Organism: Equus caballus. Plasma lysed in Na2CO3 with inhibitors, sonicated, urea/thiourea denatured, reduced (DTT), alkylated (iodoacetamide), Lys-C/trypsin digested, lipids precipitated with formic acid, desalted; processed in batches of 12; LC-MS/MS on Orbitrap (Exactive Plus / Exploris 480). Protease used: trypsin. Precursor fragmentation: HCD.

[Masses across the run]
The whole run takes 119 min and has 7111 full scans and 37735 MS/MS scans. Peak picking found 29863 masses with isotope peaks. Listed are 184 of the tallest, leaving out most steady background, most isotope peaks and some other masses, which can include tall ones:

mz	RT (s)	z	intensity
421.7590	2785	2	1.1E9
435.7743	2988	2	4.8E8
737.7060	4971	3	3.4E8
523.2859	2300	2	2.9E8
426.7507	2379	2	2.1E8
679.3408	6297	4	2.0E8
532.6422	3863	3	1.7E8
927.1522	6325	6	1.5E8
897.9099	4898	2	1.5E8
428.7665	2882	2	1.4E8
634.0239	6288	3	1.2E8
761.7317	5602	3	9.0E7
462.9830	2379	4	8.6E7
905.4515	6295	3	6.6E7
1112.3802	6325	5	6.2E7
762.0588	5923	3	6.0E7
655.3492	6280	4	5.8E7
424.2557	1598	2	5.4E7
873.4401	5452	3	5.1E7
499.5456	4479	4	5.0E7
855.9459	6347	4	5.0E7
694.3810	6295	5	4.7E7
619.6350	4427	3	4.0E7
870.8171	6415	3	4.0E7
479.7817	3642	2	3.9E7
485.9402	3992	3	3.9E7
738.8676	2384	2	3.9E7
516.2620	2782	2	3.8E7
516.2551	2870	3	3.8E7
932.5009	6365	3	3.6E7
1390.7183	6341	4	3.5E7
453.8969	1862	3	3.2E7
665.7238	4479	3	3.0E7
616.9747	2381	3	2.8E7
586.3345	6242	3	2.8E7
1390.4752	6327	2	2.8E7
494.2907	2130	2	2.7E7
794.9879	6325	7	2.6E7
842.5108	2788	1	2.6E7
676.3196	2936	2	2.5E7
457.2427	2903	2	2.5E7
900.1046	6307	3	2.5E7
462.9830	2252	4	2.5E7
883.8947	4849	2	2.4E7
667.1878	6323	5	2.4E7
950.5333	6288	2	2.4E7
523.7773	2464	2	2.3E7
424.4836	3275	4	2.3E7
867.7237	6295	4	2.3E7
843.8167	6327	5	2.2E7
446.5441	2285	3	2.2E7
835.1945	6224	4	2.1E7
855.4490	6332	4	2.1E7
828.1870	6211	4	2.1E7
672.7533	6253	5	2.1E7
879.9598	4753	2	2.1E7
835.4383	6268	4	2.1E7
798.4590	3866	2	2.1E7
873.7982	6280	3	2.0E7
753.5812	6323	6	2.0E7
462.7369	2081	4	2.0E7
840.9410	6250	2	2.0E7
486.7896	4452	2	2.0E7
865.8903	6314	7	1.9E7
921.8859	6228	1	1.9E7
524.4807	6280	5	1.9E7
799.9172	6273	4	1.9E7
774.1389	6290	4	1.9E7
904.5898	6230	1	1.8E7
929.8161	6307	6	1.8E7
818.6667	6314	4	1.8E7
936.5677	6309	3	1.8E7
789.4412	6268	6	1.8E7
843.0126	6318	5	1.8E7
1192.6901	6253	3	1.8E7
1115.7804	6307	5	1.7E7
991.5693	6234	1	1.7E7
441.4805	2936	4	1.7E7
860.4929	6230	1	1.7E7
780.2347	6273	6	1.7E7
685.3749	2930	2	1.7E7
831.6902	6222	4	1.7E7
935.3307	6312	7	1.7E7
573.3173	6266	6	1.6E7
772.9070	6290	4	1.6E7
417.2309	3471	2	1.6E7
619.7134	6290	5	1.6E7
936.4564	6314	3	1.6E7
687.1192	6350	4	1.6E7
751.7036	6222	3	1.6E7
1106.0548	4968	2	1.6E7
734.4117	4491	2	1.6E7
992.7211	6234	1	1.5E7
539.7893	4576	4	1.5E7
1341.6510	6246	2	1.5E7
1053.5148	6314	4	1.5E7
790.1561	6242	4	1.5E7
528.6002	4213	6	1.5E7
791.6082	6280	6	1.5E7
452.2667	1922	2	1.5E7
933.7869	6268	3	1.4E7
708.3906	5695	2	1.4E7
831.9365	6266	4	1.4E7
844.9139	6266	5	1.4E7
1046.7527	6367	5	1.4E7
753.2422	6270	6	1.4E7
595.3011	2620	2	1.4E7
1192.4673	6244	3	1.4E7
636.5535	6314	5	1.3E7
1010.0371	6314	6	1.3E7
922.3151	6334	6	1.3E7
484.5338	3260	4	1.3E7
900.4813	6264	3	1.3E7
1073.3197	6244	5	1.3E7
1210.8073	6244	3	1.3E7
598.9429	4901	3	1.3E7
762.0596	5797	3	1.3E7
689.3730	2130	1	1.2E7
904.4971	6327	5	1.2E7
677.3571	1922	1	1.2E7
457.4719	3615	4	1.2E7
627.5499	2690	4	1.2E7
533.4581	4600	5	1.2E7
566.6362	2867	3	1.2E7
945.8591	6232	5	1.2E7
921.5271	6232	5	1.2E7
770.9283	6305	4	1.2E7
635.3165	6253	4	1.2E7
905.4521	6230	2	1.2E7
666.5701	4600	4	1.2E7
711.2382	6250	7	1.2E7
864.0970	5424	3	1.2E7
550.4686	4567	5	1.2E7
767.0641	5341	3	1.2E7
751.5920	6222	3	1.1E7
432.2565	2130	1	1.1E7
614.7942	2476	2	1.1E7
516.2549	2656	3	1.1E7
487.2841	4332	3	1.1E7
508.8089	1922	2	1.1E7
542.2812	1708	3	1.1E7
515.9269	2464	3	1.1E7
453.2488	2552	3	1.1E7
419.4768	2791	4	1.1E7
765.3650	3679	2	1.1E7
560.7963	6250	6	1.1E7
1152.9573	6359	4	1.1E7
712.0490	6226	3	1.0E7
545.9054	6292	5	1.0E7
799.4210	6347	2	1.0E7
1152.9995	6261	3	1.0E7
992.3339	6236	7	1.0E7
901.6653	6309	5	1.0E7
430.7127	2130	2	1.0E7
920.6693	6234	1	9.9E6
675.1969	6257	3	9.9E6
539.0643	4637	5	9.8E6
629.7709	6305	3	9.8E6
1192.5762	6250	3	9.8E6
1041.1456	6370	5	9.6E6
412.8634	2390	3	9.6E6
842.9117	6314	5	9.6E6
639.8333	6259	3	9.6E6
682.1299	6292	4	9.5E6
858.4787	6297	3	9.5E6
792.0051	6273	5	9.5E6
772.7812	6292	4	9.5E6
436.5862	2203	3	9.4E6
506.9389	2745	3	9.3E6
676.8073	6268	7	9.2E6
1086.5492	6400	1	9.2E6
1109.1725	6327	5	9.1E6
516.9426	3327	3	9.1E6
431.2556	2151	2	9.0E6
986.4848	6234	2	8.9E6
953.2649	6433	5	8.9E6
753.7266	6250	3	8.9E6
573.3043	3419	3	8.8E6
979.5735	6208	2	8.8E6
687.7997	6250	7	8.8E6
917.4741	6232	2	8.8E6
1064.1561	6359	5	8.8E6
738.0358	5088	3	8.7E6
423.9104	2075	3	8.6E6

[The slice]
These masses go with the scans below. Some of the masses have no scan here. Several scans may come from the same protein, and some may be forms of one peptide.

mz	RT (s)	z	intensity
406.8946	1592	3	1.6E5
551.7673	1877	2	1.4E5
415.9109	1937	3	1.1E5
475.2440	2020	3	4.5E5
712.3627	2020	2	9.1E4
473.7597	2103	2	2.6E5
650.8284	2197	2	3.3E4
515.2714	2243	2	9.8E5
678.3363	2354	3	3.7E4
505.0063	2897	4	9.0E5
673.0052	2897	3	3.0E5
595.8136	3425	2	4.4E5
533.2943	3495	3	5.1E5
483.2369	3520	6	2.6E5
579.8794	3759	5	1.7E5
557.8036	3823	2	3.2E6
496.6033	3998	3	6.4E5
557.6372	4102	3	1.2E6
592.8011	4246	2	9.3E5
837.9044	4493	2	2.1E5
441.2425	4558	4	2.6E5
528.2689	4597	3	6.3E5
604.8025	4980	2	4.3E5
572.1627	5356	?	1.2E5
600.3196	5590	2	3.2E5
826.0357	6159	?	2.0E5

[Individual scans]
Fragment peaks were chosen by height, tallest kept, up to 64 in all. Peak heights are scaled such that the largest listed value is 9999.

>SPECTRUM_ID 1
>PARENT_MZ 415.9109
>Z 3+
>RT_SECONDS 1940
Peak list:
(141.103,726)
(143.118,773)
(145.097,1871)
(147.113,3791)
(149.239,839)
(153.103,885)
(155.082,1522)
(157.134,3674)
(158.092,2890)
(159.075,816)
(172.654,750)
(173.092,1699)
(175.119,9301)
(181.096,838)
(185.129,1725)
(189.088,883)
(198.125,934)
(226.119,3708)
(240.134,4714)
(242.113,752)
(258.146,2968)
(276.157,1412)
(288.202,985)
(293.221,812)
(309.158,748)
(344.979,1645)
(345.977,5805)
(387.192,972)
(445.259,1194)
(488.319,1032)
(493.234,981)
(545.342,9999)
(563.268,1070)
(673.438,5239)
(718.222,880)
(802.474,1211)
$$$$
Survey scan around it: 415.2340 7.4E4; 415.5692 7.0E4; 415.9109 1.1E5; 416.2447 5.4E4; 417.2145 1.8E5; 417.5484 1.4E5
Suggested sequence: LATASEKGTVIR
Assignment confidence: 0.99
Lower-ranked matches: none close
Protein: WD repeat domain phosphoinositide-interacting protein 2 (WIPI2, F6YPD8)
Assigned peaks: 545.34 = y5; 175.12 = y1; 673.44 = y6; 240.13 = internal EK-18; 157.13 = a2; 258.15 = internal EK; 158.09 = y1-17; 145.10 = internal AT-28; 185.13 = b2; 173.09 = internal AT; 155.08 = internal AT-18; 802.47 = y7; 445.26 = y8(2+); 488.32 = y4; 288.20 = y2; 159.08 = internal AS

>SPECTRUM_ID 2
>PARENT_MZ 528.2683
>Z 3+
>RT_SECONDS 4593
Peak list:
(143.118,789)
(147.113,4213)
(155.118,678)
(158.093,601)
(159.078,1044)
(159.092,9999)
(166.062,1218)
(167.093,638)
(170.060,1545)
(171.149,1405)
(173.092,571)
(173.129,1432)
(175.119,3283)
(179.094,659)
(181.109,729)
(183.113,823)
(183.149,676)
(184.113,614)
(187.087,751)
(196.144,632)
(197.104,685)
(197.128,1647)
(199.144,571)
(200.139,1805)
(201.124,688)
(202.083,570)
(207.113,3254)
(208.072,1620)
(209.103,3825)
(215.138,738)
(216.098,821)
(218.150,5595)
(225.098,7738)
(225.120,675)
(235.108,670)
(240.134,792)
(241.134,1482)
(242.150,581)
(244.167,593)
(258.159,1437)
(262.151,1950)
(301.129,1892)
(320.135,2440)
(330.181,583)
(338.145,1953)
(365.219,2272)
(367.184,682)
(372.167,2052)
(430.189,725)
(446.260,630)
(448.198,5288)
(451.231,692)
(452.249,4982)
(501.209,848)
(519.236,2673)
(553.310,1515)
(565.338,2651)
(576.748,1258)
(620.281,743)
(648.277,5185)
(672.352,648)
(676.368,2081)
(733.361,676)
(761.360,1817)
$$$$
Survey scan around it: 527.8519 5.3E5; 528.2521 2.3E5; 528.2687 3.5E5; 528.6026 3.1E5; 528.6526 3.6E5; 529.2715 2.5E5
Suggested sequence: FYHAELEQLSFAK
Assignment confidence: 0.99
Lower-ranked matches: none close
Protein: Serpin B8 (SERPINB9, A0A9L0RGU0)
Assigned peaks: 218.15 = y2; 448.20 = b3; 648.28 = b5; 452.25 = y4; 147.11 = y1; 519.24 = b4; 565.34 = y5; 320.14 = internal HAE-18; 365.22 = y3; 676.37 = y6-17; 372.17 = internal YHA; 338.15 = internal HAE; 761.36 = b6; 200.14 = y2-18; 501.21 = internal YHAE; 183.11 = y3(2+); 620.28 = a5; 430.19 = b3-18; 451.23 = internal HAEL; 201.12 = y2-17

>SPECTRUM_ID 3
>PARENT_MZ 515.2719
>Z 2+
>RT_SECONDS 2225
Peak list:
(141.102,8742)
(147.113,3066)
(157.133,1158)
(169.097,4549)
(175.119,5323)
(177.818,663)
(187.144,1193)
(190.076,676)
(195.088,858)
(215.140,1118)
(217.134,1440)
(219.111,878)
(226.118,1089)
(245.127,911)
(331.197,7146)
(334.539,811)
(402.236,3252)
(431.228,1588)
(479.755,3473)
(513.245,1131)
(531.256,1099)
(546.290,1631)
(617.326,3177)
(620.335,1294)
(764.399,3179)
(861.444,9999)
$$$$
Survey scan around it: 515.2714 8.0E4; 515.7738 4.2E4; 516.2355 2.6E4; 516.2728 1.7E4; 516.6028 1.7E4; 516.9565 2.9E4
Suggested sequence: APPFAGSAPSK
Assignment confidence: 0.99
Lower-ranked matches: none close
Protein: Alpha-1-B glycoprotein (A1BG, F6VJR6)
Assigned peaks: 861.44 = y9; 141.10 = a2; 331.20 = y3; 169.10 = b2; 479.76 = y10(2+); 402.24 = y4; 764.40 = y8; 617.33 = y7; 147.11 = y1; 546.29 = y6; 431.23 = y9(2+); 217.13 = internal PF-28; 531.26 = internal PFAGSA; 245.13 = internal PF; 219.11 = internal FA

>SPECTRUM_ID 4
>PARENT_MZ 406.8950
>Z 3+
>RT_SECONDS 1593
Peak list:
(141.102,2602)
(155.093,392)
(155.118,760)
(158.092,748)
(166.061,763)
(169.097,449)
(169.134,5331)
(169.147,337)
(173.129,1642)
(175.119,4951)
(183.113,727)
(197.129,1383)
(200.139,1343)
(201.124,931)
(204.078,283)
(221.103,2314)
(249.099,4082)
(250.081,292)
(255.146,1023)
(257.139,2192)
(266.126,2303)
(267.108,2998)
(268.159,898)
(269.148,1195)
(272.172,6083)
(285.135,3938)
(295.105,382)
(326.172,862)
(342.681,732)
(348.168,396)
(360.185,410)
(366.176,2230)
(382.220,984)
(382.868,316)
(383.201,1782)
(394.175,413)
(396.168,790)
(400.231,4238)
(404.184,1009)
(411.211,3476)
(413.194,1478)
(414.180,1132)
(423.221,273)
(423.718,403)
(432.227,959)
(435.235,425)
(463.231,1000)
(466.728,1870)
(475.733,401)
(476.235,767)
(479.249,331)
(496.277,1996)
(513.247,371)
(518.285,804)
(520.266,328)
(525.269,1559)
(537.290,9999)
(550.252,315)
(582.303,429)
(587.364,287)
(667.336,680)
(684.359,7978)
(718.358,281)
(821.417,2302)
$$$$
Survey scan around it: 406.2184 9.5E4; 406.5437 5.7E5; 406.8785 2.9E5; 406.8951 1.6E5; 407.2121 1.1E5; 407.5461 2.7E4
Suggested sequence: NIKQAEFGRR
Assignment confidence: 0.90
Lower-ranked matches: none close
Protein: Adenosylhomocysteinase like 1 (AHCYL1, A0A3Q2LCZ6)
Assigned peaks: 684.36 = b6; 175.12 = y1; 496.28 = y8(2+); 200.14 = a2; 432.23 = y7(2+); 268.16 = y4(2+); 518.29 = y4-17; 158.09 = y1-17; 342.68 = b6(2+); 667.34 = b6-17; 423.72 = y7-17(2+); 718.36 = y6-17; 423.22 = y7-18(2+)

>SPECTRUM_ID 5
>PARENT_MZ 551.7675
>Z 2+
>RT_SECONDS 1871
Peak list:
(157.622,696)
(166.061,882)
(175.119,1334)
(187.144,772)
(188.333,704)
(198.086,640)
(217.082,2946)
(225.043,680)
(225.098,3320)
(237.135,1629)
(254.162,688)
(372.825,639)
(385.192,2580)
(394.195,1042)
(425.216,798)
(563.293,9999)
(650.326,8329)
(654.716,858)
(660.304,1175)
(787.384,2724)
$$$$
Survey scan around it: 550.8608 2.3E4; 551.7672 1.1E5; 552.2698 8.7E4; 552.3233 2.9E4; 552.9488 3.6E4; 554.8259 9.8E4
Suggested sequence: TDVHSPGSFR
Assignment confidence: 0.99
Lower-ranked matches: none close
Protein: Neprilysin (MME, F7B8E7)
Assigned peaks: 563.29 = y5; 650.33 = y6; 225.10 = internal HS; 217.08 = b2; 787.38 = y7; 385.19 = y7-18(2+); 237.14 = internal VH; 175.12 = y1; 394.20 = y7(2+)

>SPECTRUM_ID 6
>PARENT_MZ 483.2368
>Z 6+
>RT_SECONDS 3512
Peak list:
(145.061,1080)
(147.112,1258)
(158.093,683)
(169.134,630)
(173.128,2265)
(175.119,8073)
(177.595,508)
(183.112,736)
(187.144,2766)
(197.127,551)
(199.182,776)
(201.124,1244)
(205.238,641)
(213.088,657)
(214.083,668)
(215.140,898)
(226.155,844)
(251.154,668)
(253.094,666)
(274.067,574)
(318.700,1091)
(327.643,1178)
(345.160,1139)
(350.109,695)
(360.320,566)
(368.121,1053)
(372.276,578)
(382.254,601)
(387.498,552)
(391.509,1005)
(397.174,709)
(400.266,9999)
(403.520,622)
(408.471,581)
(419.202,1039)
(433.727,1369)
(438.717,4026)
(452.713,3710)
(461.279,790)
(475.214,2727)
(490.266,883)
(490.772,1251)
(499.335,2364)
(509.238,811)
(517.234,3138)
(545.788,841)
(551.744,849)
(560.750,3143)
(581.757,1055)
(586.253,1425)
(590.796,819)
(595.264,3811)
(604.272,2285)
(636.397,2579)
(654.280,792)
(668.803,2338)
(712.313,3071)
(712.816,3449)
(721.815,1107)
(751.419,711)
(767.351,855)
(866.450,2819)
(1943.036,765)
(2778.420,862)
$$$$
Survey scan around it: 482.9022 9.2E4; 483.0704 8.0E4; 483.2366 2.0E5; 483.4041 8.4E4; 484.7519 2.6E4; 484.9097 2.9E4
Suggested sequence: HGGMRDLHESSFSLSGSQIDDHVPKR via the M+2 peak
Assignment confidence: 0.98
Lower-ranked matches: none close
Protein: Dihydropyrimidinase-related protein 5 (DPYSL5, F6QRB4)
Assigned peaks: 400.27 = y3; 175.12 = y1; 595.26 = b11-18(2+); 452.71 = b8(2+); 712.82 = b13-18(2+) 13C; 560.75 = b10(2+); 517.23 = b9(2+); 712.31 = b13-18(2+); 866.45 = y7; 636.40 = y5; 499.34 = y4; 668.80 = b12-18(2+); 604.27 = b11(2+); 173.13 = internal SL-28; 433.73 = y7(2+); 490.77 = y8(2+) 13C; 201.12 = internal SL; 327.64 = b6(2+); 345.16 = b9(3+); 318.70 = y5(2+); 145.06 = internal SG; 368.12 = internal DDH; 490.27 = y8(2+); 551.74 = b10-18(2+); 226.16 = internal PK; 545.79 = y9-17(2+); 654.28 = b6; 183.11 = internal SL-18; 751.42 = y6; 158.09 = y1-17; 253.09 = internal DH; 169.13 = internal VP-28; 382.25 = y3-18; 197.13 = internal VP

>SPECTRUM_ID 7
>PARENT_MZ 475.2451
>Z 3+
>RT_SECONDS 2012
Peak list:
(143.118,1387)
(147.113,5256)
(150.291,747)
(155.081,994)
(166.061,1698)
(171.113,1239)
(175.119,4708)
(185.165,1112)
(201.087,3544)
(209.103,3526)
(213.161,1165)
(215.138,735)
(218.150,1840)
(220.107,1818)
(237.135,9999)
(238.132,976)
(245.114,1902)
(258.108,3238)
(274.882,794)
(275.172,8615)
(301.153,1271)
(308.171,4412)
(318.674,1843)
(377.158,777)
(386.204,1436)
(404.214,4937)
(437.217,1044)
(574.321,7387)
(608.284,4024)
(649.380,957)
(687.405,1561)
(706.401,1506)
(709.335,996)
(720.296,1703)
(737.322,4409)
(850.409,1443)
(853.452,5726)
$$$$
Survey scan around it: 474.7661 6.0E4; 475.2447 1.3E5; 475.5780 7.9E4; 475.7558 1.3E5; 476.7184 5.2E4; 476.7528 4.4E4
Suggested sequence: VHAENGELVAEGAK
Assignment confidence: 0.99
Lower-ranked matches: none close
Protein: Dihydropyrimidinase-related protein 5 (DPYSL5, F6QRB4)
Assigned peaks: 237.14 = b2; 275.17 = y3; 574.32 = y6; 147.11 = y1; 404.21 = y4; 308.17 = b3; 737.32 = b7; 608.28 = b6; 201.09 = internal AE; 209.10 = internal HA; 258.11 = internal AEG; 218.15 = y2; 720.30 = b7-17; 687.41 = y7; 850.41 = b8; 386.20 = y4-18; 143.12 = internal VA-28; 171.11 = internal VA; 213.16 = internal LV; 185.17 = internal LV-28; 437.22 = b4; 238.13 = y5(2+)

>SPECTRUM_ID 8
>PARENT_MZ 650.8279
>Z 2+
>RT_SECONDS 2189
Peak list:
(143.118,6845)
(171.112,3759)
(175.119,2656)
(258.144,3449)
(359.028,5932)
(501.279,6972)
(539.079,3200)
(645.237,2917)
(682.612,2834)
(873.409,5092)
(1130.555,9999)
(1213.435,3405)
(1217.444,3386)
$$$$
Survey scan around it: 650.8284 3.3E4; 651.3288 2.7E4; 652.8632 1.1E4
Suggested sequence: AVSGLEQDQPTR
Assignment confidence: 0.90
Lower-ranked matches: none close
Protein: Zinc finger protein ZPR1 (ZPR1, F7AQ99)
Assigned peaks: 1130.56 = y10; 501.28 = y4; 143.12 = a2; 873.41 = y7; 171.11 = b2; 258.14 = b3; 175.12 = y1

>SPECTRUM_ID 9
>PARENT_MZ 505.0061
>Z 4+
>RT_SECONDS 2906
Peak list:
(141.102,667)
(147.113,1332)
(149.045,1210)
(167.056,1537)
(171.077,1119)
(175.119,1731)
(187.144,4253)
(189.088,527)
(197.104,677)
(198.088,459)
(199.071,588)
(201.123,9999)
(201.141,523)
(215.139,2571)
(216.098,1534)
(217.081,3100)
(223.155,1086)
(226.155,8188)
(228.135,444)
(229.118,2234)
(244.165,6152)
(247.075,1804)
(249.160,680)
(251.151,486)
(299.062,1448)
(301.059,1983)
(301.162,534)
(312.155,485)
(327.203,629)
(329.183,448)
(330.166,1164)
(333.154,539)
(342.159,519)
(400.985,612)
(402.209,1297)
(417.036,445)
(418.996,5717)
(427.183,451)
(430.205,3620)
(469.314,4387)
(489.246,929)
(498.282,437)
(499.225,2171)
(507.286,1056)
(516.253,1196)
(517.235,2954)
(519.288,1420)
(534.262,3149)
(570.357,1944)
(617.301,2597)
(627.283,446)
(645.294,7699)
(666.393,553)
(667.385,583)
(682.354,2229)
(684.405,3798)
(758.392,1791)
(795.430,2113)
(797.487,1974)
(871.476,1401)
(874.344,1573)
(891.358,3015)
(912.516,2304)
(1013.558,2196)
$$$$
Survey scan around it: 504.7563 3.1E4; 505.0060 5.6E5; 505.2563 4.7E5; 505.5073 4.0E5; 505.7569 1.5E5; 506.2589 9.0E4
Suggested sequence: GRSESQMDITDINTPKPK
Assignment confidence: 0.99
Lower-ranked matches: none close
Protein: Neprilysin (MME, F7B8E7)
Assigned peaks: 226.16 = y2-18; 645.29 = b6; 244.17 = y2; 469.31 = y4; 684.41 = y6; 430.21 = b4; 891.36 = b8; 517.24 = b5; 617.30 = a6; 912.52 = y8; 1013.56 = y9; 499.23 = b5-18; 797.49 = y7; 570.36 = y5; 874.34 = b8-17; 147.11 = y1; 402.21 = a4; 330.17 = internal DIT; 507.29 = y9(2+); 197.10 = b2-17; 327.20 = internal TPK; 666.39 = y6-18; 301.16 = b3; 312.16 = internal DIT-18; 329.18 = internal INT; 627.28 = b6-18; 498.28 = y9-18(2+)

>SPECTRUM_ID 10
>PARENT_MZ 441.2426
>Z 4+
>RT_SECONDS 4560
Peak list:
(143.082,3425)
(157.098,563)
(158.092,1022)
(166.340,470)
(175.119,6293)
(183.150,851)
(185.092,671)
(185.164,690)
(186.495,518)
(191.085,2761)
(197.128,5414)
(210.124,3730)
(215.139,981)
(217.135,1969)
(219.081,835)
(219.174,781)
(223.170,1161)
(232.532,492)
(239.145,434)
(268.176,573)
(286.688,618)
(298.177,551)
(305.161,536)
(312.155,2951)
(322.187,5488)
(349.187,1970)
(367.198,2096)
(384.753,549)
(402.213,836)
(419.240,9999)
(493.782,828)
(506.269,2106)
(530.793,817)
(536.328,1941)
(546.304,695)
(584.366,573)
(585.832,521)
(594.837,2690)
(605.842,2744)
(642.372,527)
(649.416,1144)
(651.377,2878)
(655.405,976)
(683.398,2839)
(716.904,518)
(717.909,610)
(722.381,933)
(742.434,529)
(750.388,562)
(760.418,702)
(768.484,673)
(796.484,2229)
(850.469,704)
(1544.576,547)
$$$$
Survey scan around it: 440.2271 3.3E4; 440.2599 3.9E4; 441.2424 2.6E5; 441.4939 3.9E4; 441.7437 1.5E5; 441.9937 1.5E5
Suggested sequence: EISMLKRPPGFSPFR
Assignment confidence: 0.99
Lower-ranked matches: none close
Protein: Thiol proteinase inhibitor (KNG1, F7C0D9)
Assigned peaks: 419.24 = y3; 175.12 = y1; 322.19 = y2; 210.12 = y3(2+); 312.16 = b3-18; 651.38 = y11(2+); 191.09 = internal SM-28; 594.84 = y10(2+); 506.27 = y4; 158.09 = y1-17; 215.14 = a2; 402.21 = y3-17; 219.08 = internal SM; 530.79 = y9(2+); 760.42 = y13(2+); 546.30 = b10-18(2+); 185.09 = internal SP; 157.10 = internal SP-28; 305.16 = y2-17; 642.37 = y11-18(2+); 585.83 = y10-18(2+); 716.90 = y12(2+)

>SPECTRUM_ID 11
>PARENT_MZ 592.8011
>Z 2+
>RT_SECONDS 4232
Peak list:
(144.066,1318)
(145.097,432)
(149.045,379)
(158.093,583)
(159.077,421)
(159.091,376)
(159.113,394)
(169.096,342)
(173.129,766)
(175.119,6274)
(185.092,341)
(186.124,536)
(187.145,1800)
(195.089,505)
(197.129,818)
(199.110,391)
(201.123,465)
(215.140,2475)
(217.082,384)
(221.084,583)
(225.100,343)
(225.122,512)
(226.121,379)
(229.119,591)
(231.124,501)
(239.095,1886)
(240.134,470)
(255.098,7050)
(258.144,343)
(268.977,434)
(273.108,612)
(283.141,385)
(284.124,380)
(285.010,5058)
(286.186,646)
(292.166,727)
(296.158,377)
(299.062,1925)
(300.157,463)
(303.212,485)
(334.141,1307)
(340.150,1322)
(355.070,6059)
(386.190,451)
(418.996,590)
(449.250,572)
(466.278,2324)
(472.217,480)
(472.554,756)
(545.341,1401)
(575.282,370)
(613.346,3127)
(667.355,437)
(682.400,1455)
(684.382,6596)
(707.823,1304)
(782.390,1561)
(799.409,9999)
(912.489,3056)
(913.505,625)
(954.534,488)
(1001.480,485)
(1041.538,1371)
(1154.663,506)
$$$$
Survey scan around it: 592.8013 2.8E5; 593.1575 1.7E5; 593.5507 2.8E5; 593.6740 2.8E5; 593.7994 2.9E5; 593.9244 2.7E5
Suggested sequence: [Acetyl]-TEIDAFYKR
Assignment confidence: 0.99
Lower-ranked matches: none close
Protein: Group XIIA secretory phospholipase A2 (CASP6, F6VBW6)
Assigned peaks: 799.41 = y6; 255.10 = b2-18; 684.38 = y5; 175.12 = y1; 613.35 = y4; 912.49 = y7; 466.28 = y3; 782.39 = y6-17; 1041.54 = y8; 144.07 = b1; 334.14 = internal DAF; 292.17 = internal YK; 286.19 = y2-17; 273.11 = b2; 229.12 = internal ID; 158.09 = y1-17; 449.25 = y3-17; 303.21 = y2; 201.12 = internal ID-28; 300.16 = internal IDA; 386.19 = b3; 667.36 = y5-17

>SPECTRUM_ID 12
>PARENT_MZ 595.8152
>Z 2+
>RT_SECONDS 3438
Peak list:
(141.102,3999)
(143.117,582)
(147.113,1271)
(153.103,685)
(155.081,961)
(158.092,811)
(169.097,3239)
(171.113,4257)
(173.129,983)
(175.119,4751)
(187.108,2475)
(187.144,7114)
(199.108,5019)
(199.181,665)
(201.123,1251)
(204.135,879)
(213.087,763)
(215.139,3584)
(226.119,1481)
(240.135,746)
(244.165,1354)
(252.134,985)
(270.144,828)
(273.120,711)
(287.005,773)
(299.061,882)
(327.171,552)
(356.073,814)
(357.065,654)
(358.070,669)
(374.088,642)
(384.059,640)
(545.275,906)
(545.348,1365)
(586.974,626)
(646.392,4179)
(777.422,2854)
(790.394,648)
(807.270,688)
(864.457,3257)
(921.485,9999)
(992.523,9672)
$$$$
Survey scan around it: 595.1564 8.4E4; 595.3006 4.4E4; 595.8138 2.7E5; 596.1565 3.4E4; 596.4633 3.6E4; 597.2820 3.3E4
Suggested sequence: TPAGSMTGISIR
Assignment confidence: 0.99
Lower-ranked matches: none close
Protein: Nucleoporin NUP188 (NUP188, A0A9L0RLN4)
Assigned peaks: 921.49 = y9; 992.52 = y10; 199.11 = b2; 175.12 = y1; 171.11 = a2; 646.39 = y6; 141.10 = internal PA-28; 864.46 = y8; 169.10 = internal PA; 777.42 = y7; 226.12 = internal PAG; 545.35 = y5; 201.12 = internal IS; 252.13 = b3-18; 173.13 = internal IS-28; 270.14 = b3; 158.09 = y1-17; 327.17 = b4

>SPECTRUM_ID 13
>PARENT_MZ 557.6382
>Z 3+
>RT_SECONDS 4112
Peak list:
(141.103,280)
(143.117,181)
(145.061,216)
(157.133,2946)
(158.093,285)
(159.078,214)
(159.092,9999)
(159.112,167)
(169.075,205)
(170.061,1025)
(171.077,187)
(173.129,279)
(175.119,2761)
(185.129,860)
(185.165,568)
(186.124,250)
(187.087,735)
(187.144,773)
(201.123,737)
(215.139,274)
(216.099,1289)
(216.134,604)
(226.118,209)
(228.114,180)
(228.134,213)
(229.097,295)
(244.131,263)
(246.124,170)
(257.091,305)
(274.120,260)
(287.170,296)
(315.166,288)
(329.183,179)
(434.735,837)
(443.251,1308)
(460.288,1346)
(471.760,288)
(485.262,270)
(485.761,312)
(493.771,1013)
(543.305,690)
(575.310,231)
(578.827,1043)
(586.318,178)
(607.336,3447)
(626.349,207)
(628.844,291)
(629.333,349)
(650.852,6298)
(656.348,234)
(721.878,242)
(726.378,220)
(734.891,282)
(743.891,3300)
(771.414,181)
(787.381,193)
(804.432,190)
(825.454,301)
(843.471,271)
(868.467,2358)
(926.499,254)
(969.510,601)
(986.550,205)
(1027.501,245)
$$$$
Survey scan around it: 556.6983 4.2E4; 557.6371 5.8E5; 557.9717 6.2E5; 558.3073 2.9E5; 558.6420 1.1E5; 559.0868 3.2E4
Suggested sequence: ALWSGAVTPGRDATLR
Assignment confidence: 0.99
Lower-ranked matches: none close
Protein: Alpha-1-B glycoprotein (A1BG, F6VJR6)
Assigned peaks: 159.09 = immonium W; 650.85 = y13(2+); 607.34 = y12(2+); 743.89 = y14(2+); 157.13 = a2; 175.12 = y1; 868.47 = y8-17; 460.29 = y4; 443.25 = y8(2+); 216.10 = internal SGA; 578.83 = y11(2+); 493.77 = y9(2+); 185.13 = b2; 434.74 = y8-17(2+); 187.14 = internal TL-28; 201.12 = internal VT; 543.31 = y10(2+); 969.51 = y9-17; 485.76 = y9-17(2+) 13C; 315.17 = internal SGAV; 158.09 = y1-17; 734.89 = y14-18(2+); 173.13 = internal VT-28; 215.14 = internal TL; 485.26 = y9-17(2+); 274.12 = internal WS; 186.12 = y3-18(2+); 575.31 = y5; 145.06 = internal SG; 228.13 = internal GAV; 986.55 = y9; 771.41 = y7-17; 329.18 = internal GAVT; 246.12 = internal WS-28

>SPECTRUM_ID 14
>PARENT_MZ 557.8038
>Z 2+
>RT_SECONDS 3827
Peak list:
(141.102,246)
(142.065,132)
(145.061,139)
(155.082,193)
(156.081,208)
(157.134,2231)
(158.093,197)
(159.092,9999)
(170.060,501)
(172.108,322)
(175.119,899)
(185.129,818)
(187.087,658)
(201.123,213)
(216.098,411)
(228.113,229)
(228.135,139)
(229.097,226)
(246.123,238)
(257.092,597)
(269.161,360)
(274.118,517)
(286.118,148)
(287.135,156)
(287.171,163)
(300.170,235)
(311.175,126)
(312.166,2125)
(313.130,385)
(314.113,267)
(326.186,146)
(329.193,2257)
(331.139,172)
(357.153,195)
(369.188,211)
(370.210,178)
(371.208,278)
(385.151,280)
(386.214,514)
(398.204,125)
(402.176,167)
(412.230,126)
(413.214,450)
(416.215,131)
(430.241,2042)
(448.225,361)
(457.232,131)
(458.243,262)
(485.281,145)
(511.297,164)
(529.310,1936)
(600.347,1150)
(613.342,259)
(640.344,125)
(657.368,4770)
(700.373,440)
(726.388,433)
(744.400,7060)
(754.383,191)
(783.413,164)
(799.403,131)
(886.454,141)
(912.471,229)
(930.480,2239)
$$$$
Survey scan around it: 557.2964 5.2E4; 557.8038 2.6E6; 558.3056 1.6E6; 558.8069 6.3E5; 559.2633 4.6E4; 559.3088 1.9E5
Relative to scan 13, the neutral mass is about 556.30 Da lighter. The peaks in common include scan 13's b2 and y1. Shifted by that mass: scan 13's y9 to 430.24 (y4 here).
Suggested sequence: ALWSGAVTPGR
Assignment confidence: 0.99
Lower-ranked matches: none close
Protein: Alpha-1-B glycoprotein (A1BG, F6VJR6)
Assigned peaks: 159.09 = immonium W; 744.40 = y8; 657.37 = y7; 329.19 = y3; 930.48 = y9; 157.13 = a2; 312.17 = y3-17; 430.24 = y4; 529.31 = y5; 600.35 = y6; 175.12 = y1; 185.13 = b2; 274.12 = internal WS; 413.21 = y4-17; 726.39 = y8-18; 216.10 = internal SGA; 313.13 = internal WSG-18; 371.21 = b3; 458.24 = b4; 246.12 = internal WS-28; 300.17 = internal LW; 912.47 = y9-18; 201.12 = internal VT; 158.09 = y1-17; 155.08 = internal PG; 331.14 = internal WSG; 402.18 = internal WSGA; 511.30 = y5-18; 228.14 = internal GAV; 145.06 = internal SG; 457.23 = y9-17(2+); 412.23 = y4-18; 640.34 = y7-17

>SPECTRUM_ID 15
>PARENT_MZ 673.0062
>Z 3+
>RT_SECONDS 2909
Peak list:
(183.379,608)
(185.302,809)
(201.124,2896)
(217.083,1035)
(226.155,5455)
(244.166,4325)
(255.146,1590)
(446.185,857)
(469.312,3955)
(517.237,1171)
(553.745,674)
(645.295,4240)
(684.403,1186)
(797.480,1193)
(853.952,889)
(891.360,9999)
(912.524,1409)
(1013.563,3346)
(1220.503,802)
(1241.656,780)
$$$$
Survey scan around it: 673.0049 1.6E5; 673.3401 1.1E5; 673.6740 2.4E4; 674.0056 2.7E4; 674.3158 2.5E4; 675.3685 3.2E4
The same neutral mass as scan 9, at another charge and at about the same time. Recurring here: scan 9's b6, b8, y2, y4, y6, y7, y8 and y9.
Suggested sequence: GRSESQMDITDINTPKPK
Assignment confidence: 0.99
Lower-ranked matches: none close
Protein: Neprilysin (MME, F7B8E7)
Assigned peaks: 891.36 = b8; 226.16 = y2-18; 244.17 = y2; 645.30 = b6; 469.31 = y4; 1013.56 = y9; 912.52 = y8; 797.48 = y7; 684.40 = y6; 517.24 = b5; 217.08 = internal SE; 446.19 = b8(2+)

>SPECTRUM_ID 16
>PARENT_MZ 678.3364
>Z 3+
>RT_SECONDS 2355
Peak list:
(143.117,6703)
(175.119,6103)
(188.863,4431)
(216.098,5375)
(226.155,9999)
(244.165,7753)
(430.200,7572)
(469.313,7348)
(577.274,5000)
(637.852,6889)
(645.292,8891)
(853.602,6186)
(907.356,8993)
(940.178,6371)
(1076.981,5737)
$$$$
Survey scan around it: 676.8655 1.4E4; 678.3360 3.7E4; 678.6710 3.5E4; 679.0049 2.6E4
Relative to scan 15, this peptide measures about 15.99 Da heavier. The peaks in common include that scan's b6, y2 and y4. Shifted by that mass: scan 15's b8 to 907.36.
Suggested sequence: GRSESQM[Oxidation]DITDINTPKPK
Assignment confidence: 0.90
Lower-ranked matches: none close
Protein: Neprilysin (MME, F7B8E7)
Assigned peaks: 226.16 = y2-18; 907.36 = b8; 645.29 = b6; 244.17 = y2; 430.20 = b4; 469.31 = y4

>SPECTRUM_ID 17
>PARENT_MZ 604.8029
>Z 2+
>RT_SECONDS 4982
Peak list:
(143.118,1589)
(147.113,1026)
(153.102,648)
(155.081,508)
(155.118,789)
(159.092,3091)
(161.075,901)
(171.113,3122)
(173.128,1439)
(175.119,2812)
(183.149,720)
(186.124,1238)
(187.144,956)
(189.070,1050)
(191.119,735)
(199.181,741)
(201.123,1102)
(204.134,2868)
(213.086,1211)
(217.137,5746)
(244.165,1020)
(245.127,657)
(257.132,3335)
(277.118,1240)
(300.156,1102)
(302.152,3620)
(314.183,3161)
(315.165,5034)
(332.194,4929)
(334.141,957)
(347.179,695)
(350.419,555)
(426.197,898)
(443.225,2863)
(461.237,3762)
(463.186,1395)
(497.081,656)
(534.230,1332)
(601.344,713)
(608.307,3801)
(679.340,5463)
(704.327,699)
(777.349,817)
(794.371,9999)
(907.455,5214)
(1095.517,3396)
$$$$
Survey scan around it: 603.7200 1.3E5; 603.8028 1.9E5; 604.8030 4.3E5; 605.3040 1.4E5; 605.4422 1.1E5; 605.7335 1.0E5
Suggested sequence: LGMLDAFEQGK
Assignment confidence: 0.99
Lower-ranked matches: none close
Protein: Serpin B8 (SERPINB9, A0A9L0RGU0)
Assigned peaks: 794.37 = y7; 679.34 = y6; 907.46 = y8; 315.17 = y3-17; 332.19 = y3; 608.31 = y5; 461.24 = y4; 302.15 = b3; 1095.52 = y10; 314.18 = y3-18; 171.11 = b2; 204.13 = y2; 443.23 = y4-18; 143.12 = a2; 463.19 = internal DAFE; 277.12 = internal FE; 186.12 = y2-18; 300.16 = internal LDA; 189.07 = internal GM; 147.11 = y1; 334.14 = internal DAF; 161.08 = internal GM-28; 777.35 = y7-17; 153.10 = b2-18

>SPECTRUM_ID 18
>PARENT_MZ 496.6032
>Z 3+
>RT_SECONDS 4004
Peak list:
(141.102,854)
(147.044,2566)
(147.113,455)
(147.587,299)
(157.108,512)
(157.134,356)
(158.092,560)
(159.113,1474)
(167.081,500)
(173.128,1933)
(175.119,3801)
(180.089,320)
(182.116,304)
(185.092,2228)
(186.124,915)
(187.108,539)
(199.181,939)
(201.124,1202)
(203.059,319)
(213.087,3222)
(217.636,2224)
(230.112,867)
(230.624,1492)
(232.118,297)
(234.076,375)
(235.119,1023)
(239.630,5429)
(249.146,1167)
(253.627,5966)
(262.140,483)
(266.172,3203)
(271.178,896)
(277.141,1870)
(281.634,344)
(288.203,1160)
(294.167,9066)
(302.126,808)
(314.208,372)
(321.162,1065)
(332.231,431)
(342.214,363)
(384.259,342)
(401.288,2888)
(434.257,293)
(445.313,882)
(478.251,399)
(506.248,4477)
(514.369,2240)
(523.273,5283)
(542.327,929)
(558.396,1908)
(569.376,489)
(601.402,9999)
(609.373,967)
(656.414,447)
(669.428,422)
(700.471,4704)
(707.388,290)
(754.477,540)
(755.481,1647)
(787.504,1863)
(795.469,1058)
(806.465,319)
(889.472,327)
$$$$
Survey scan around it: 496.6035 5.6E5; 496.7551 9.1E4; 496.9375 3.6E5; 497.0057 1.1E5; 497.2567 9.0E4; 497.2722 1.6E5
Suggested sequence: unassigned

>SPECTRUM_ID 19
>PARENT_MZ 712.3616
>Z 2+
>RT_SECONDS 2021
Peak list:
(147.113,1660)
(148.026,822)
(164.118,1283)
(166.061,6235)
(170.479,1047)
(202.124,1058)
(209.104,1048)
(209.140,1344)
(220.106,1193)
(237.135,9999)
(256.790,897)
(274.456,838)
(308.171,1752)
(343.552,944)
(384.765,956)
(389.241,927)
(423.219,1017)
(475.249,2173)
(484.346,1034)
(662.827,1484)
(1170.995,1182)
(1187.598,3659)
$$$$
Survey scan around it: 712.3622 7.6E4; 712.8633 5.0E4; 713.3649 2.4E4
Same neutral mass as scan 7, in a different charge state and at about the same time. Recurring here: scan 7's b2, b3 and y1.
Suggested sequence: VHAENGELVAEGAK
Assignment confidence: 0.90
Lower-ranked matches: none close
Protein: Dihydropyrimidinase-related protein 5 (DPYSL5, F6QRB4)
Assigned peaks: 237.14 = b2; 1187.60 = y12; 475.25 = y5; 308.17 = b3; 147.11 = y1; 662.83 = y13(2+); 209.14 = a2; 209.10 = internal HA

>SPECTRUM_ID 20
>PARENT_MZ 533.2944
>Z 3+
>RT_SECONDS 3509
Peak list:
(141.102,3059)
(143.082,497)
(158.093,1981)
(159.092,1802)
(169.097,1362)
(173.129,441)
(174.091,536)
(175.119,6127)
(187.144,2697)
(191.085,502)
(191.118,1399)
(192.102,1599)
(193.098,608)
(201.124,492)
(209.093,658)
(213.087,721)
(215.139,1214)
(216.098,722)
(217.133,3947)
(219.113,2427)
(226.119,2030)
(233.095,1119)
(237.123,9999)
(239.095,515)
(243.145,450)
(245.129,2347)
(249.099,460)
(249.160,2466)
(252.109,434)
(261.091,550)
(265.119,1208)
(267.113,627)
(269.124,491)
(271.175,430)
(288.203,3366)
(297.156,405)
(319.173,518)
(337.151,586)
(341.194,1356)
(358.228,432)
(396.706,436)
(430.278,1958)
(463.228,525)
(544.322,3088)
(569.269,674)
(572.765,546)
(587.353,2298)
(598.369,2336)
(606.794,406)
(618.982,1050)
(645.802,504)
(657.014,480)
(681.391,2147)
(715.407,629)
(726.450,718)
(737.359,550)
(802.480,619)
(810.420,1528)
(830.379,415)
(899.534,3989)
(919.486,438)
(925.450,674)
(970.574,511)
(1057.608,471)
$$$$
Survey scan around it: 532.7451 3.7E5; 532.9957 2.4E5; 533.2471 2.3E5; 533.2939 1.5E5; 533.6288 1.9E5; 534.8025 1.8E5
Against scan 3, this peptide measures about 568.33 Da heavier. The peaks in common include scan 3's b2. Moved by the same mass: that scan's y3 to 899.53 (y8 here), y4 to 970.57 (y9 here).
Suggested sequence: APPFAGSAPSKAVELR
Assignment confidence: 0.99
Lower-ranked matches: none close
Protein: Alpha-1-B glycoprotein (A1BG, F6VJR6)
Assigned peaks: 175.12 = y1; 899.53 = y8; 288.20 = y2; 141.10 = a2; 587.35 = y5; 158.09 = y1-17; 169.10 = b2; 216.10 = internal AGS; 802.48 = y7; 970.57 = y9; 1057.61 = y10; 358.23 = y6(2+); 271.18 = y2-17

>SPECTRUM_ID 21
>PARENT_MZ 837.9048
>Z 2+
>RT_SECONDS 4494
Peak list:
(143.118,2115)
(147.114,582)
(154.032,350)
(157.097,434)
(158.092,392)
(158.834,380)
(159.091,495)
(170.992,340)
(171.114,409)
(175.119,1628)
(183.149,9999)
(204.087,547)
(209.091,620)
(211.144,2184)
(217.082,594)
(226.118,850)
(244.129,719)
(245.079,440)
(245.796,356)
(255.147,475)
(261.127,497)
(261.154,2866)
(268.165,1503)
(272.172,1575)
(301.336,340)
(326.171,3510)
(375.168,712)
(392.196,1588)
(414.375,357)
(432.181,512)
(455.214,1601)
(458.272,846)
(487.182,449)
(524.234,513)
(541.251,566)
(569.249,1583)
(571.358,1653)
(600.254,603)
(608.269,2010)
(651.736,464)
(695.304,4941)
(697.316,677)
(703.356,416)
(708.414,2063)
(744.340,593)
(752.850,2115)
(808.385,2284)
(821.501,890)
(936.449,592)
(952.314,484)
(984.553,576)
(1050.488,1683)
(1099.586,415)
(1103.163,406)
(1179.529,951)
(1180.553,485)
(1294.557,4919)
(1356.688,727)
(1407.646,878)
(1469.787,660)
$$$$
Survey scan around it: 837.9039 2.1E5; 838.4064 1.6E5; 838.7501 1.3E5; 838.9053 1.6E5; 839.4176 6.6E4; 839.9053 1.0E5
Suggested sequence: GLPIDENQLSSEMNK
Assignment confidence: 0.99
Lower-ranked matches: none close
Protein: Neprilysin (MME, F7B8E7)
Assigned peaks: 183.15 = internal LP-28; 695.30 = y6; 1294.56 = y11; 326.17 = internal PID; 261.15 = y2; 808.39 = y7; 211.14 = internal LP; 143.12 = a2; 752.85 = y13(2+); 608.27 = y5; 1050.49 = y9; 455.21 = internal PIDE; 392.20 = y3; 268.17 = b3; 1179.53 = y10; 1407.65 = y12; 244.13 = y2-17; 375.17 = y3-17; 697.32 = internal PIDENQ; 217.08 = internal SE; 744.34 = y13-17(2+); 936.45 = y8; 147.11 = y1; 487.18 = internal DENQ; 245.08 = internal DE; 171.11 = b2

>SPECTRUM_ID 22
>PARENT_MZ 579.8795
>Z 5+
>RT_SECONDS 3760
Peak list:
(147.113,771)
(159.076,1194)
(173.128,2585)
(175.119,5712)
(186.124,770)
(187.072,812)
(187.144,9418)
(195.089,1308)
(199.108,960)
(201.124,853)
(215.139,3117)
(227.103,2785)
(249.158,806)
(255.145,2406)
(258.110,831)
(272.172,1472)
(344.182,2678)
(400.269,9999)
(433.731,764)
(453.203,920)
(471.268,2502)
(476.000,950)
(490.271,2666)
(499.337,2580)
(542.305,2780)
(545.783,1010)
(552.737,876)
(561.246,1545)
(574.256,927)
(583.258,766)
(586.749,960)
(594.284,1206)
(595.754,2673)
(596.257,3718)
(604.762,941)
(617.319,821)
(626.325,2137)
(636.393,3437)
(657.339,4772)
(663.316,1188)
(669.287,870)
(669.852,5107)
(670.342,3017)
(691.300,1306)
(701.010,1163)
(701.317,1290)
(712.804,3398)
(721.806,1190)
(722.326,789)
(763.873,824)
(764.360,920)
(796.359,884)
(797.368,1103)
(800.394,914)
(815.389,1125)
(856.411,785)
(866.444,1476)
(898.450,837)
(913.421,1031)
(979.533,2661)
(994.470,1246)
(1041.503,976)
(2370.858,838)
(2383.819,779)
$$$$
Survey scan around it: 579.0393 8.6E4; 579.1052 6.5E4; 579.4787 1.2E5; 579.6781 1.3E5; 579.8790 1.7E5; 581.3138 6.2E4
Suggested sequence: HGGMRDLHESSFSLSGSQIDDHVPKR via the M+3 peak
Assignment confidence: 0.45
Lower-ranked matches: HGGMRDLHESSFSLSGSQ[Deamidated]IDDHVPKR via the M+2 peak (confidence 0.45)
Either deamidation, or the instrument picked a heavier isotope.
Protein: Dihydropyrimidinase-related protein 5 (DPYSL5, F6QRB4)
Assigned peaks for the first candidate: 400.27 = y3; 175.12 = y1; 669.85 = y12(2+); 596.26 = b11-17(2+) 13C; 636.39 = y5; 712.80 = b13-17(2+); 595.75 = b11-17(2+); 490.27 = y8(2+); 979.53 = y8; 499.34 = y4; 626.33 = y11(2+); 866.44 = y7; 195.09 = b2; 545.78 = y9-17(2+); 669.29 = b12-17(2+); 617.32 = y11-18(2+); 433.73 = y7(2+)

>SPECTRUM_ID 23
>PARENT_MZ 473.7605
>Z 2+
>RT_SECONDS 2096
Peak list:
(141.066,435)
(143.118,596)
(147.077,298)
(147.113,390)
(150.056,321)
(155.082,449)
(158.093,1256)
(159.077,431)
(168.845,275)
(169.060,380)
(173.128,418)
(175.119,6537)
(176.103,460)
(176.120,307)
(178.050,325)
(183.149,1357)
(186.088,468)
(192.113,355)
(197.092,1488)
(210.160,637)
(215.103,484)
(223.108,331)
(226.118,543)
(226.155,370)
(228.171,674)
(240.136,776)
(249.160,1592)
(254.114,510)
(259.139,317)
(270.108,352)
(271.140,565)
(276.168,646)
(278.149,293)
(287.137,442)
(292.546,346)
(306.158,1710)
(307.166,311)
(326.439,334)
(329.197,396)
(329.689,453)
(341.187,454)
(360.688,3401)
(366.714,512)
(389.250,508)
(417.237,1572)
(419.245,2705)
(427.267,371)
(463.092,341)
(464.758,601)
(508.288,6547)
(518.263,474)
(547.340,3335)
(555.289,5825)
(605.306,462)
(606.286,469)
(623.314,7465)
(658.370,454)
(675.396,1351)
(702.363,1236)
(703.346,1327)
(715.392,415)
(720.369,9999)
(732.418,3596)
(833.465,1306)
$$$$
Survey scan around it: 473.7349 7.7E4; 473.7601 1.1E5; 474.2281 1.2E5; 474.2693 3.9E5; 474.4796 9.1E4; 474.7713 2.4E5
Suggested sequence: [Acetyl]-ATGQKLMR
Assignment confidence: 0.99
Lower-ranked matches: none close
Protein: Quinone oxidoreductase (CRYZ, F6WB51)
Assigned peaks: 175.12 = y1; 732.42 = y6; 547.34 = y4; 419.25 = y3; 306.16 = y2; 417.24 = y7(2+); 197.09 = b2-18; 675.40 = y5; 833.47 = y7; 158.09 = y1-17; 464.76 = p-18(2+); 366.71 = y6(2+); 254.11 = b3-18; 215.10 = b2; 658.37 = y5-17; 329.69 = y5-17(2+); 287.14 = internal TGQ; 715.39 = y6-17; 427.27 = internal GQKL

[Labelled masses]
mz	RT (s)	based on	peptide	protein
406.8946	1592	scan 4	NIKQAEFGRR	AHCYL1
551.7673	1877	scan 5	TDVHSPGSFR	MME
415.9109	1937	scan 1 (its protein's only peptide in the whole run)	LATASEKGTVIR	WIPI2 (rests on one peptide)
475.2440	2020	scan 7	VHAENGELVAEGAK	DPYSL5
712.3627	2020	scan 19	VHAENGELVAEGAK	DPYSL5
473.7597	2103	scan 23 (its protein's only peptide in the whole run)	[Acetyl]-ATGQKLMR	CRYZ (rests on one peptide)
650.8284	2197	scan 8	AVSGLEQDQPTR	ZPR1
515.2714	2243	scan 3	APPFAGSAPSK	A1BG
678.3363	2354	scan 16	GRSESQM[Oxidation]DITDINTPKPK	MME
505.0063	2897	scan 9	GRSESQMDITDINTPKPK	MME
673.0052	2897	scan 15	GRSESQMDITDINTPKPK	MME
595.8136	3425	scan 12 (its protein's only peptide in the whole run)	TPAGSMTGISIR	NUP188 (rests on one peptide)
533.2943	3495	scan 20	APPFAGSAPSKAVELR	A1BG
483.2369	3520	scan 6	HGGMRDLHESSFSLSGSQIDDHVPKR via the M+2 peak	DPYSL5
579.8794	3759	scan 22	HGGMRDLHESSFSLSGSQIDDHVPKR via the M+3 peak (uncertain)	DPYSL5
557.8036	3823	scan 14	ALWSGAVTPGR	A1BG
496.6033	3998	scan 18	no label	-
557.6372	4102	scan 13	ALWSGAVTPGRDATLR	A1BG
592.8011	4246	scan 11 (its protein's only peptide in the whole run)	[Acetyl]-TEIDAFYKR	CASP6 (rests on one peptide)
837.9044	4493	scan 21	GLPIDENQLSSEMNK	MME
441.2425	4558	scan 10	EISMLKRPPGFSPFR	KNG1
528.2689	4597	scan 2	FYHAELEQLSFAK	SERPINB9
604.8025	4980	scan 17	LGMLDAFEQGK	SERPINB9
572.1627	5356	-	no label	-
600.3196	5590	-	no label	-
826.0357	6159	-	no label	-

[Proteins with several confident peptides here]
- Scans 2 and 17: 2 peptides of Serpin B8 (SERPINB9, A0A9L0RGU0). These scans cover residues 117-129 and 293-303 of its 381 residues.
- Scans 3, 13, 14 and 20: 4 peptides of Alpha-1-B glycoprotein (A1BG, F6VJR6). These scans cover residues 390-405 and 417-432 of its 506 residues.
- Scans 5, 9, 15, 16 and 21: 3 peptides of Neprilysin (MME, F7B8E7). These scans cover residues 2-19, 261-275 and 709-718 of its 750 residues.
- Scans 6, 7, 19 and 22: 2 peptides of Dihydropyrimidinase-related protein 5 (DPYSL5, F6QRB4). These scans cover residues 224-237 and 556-581 of its 598 residues.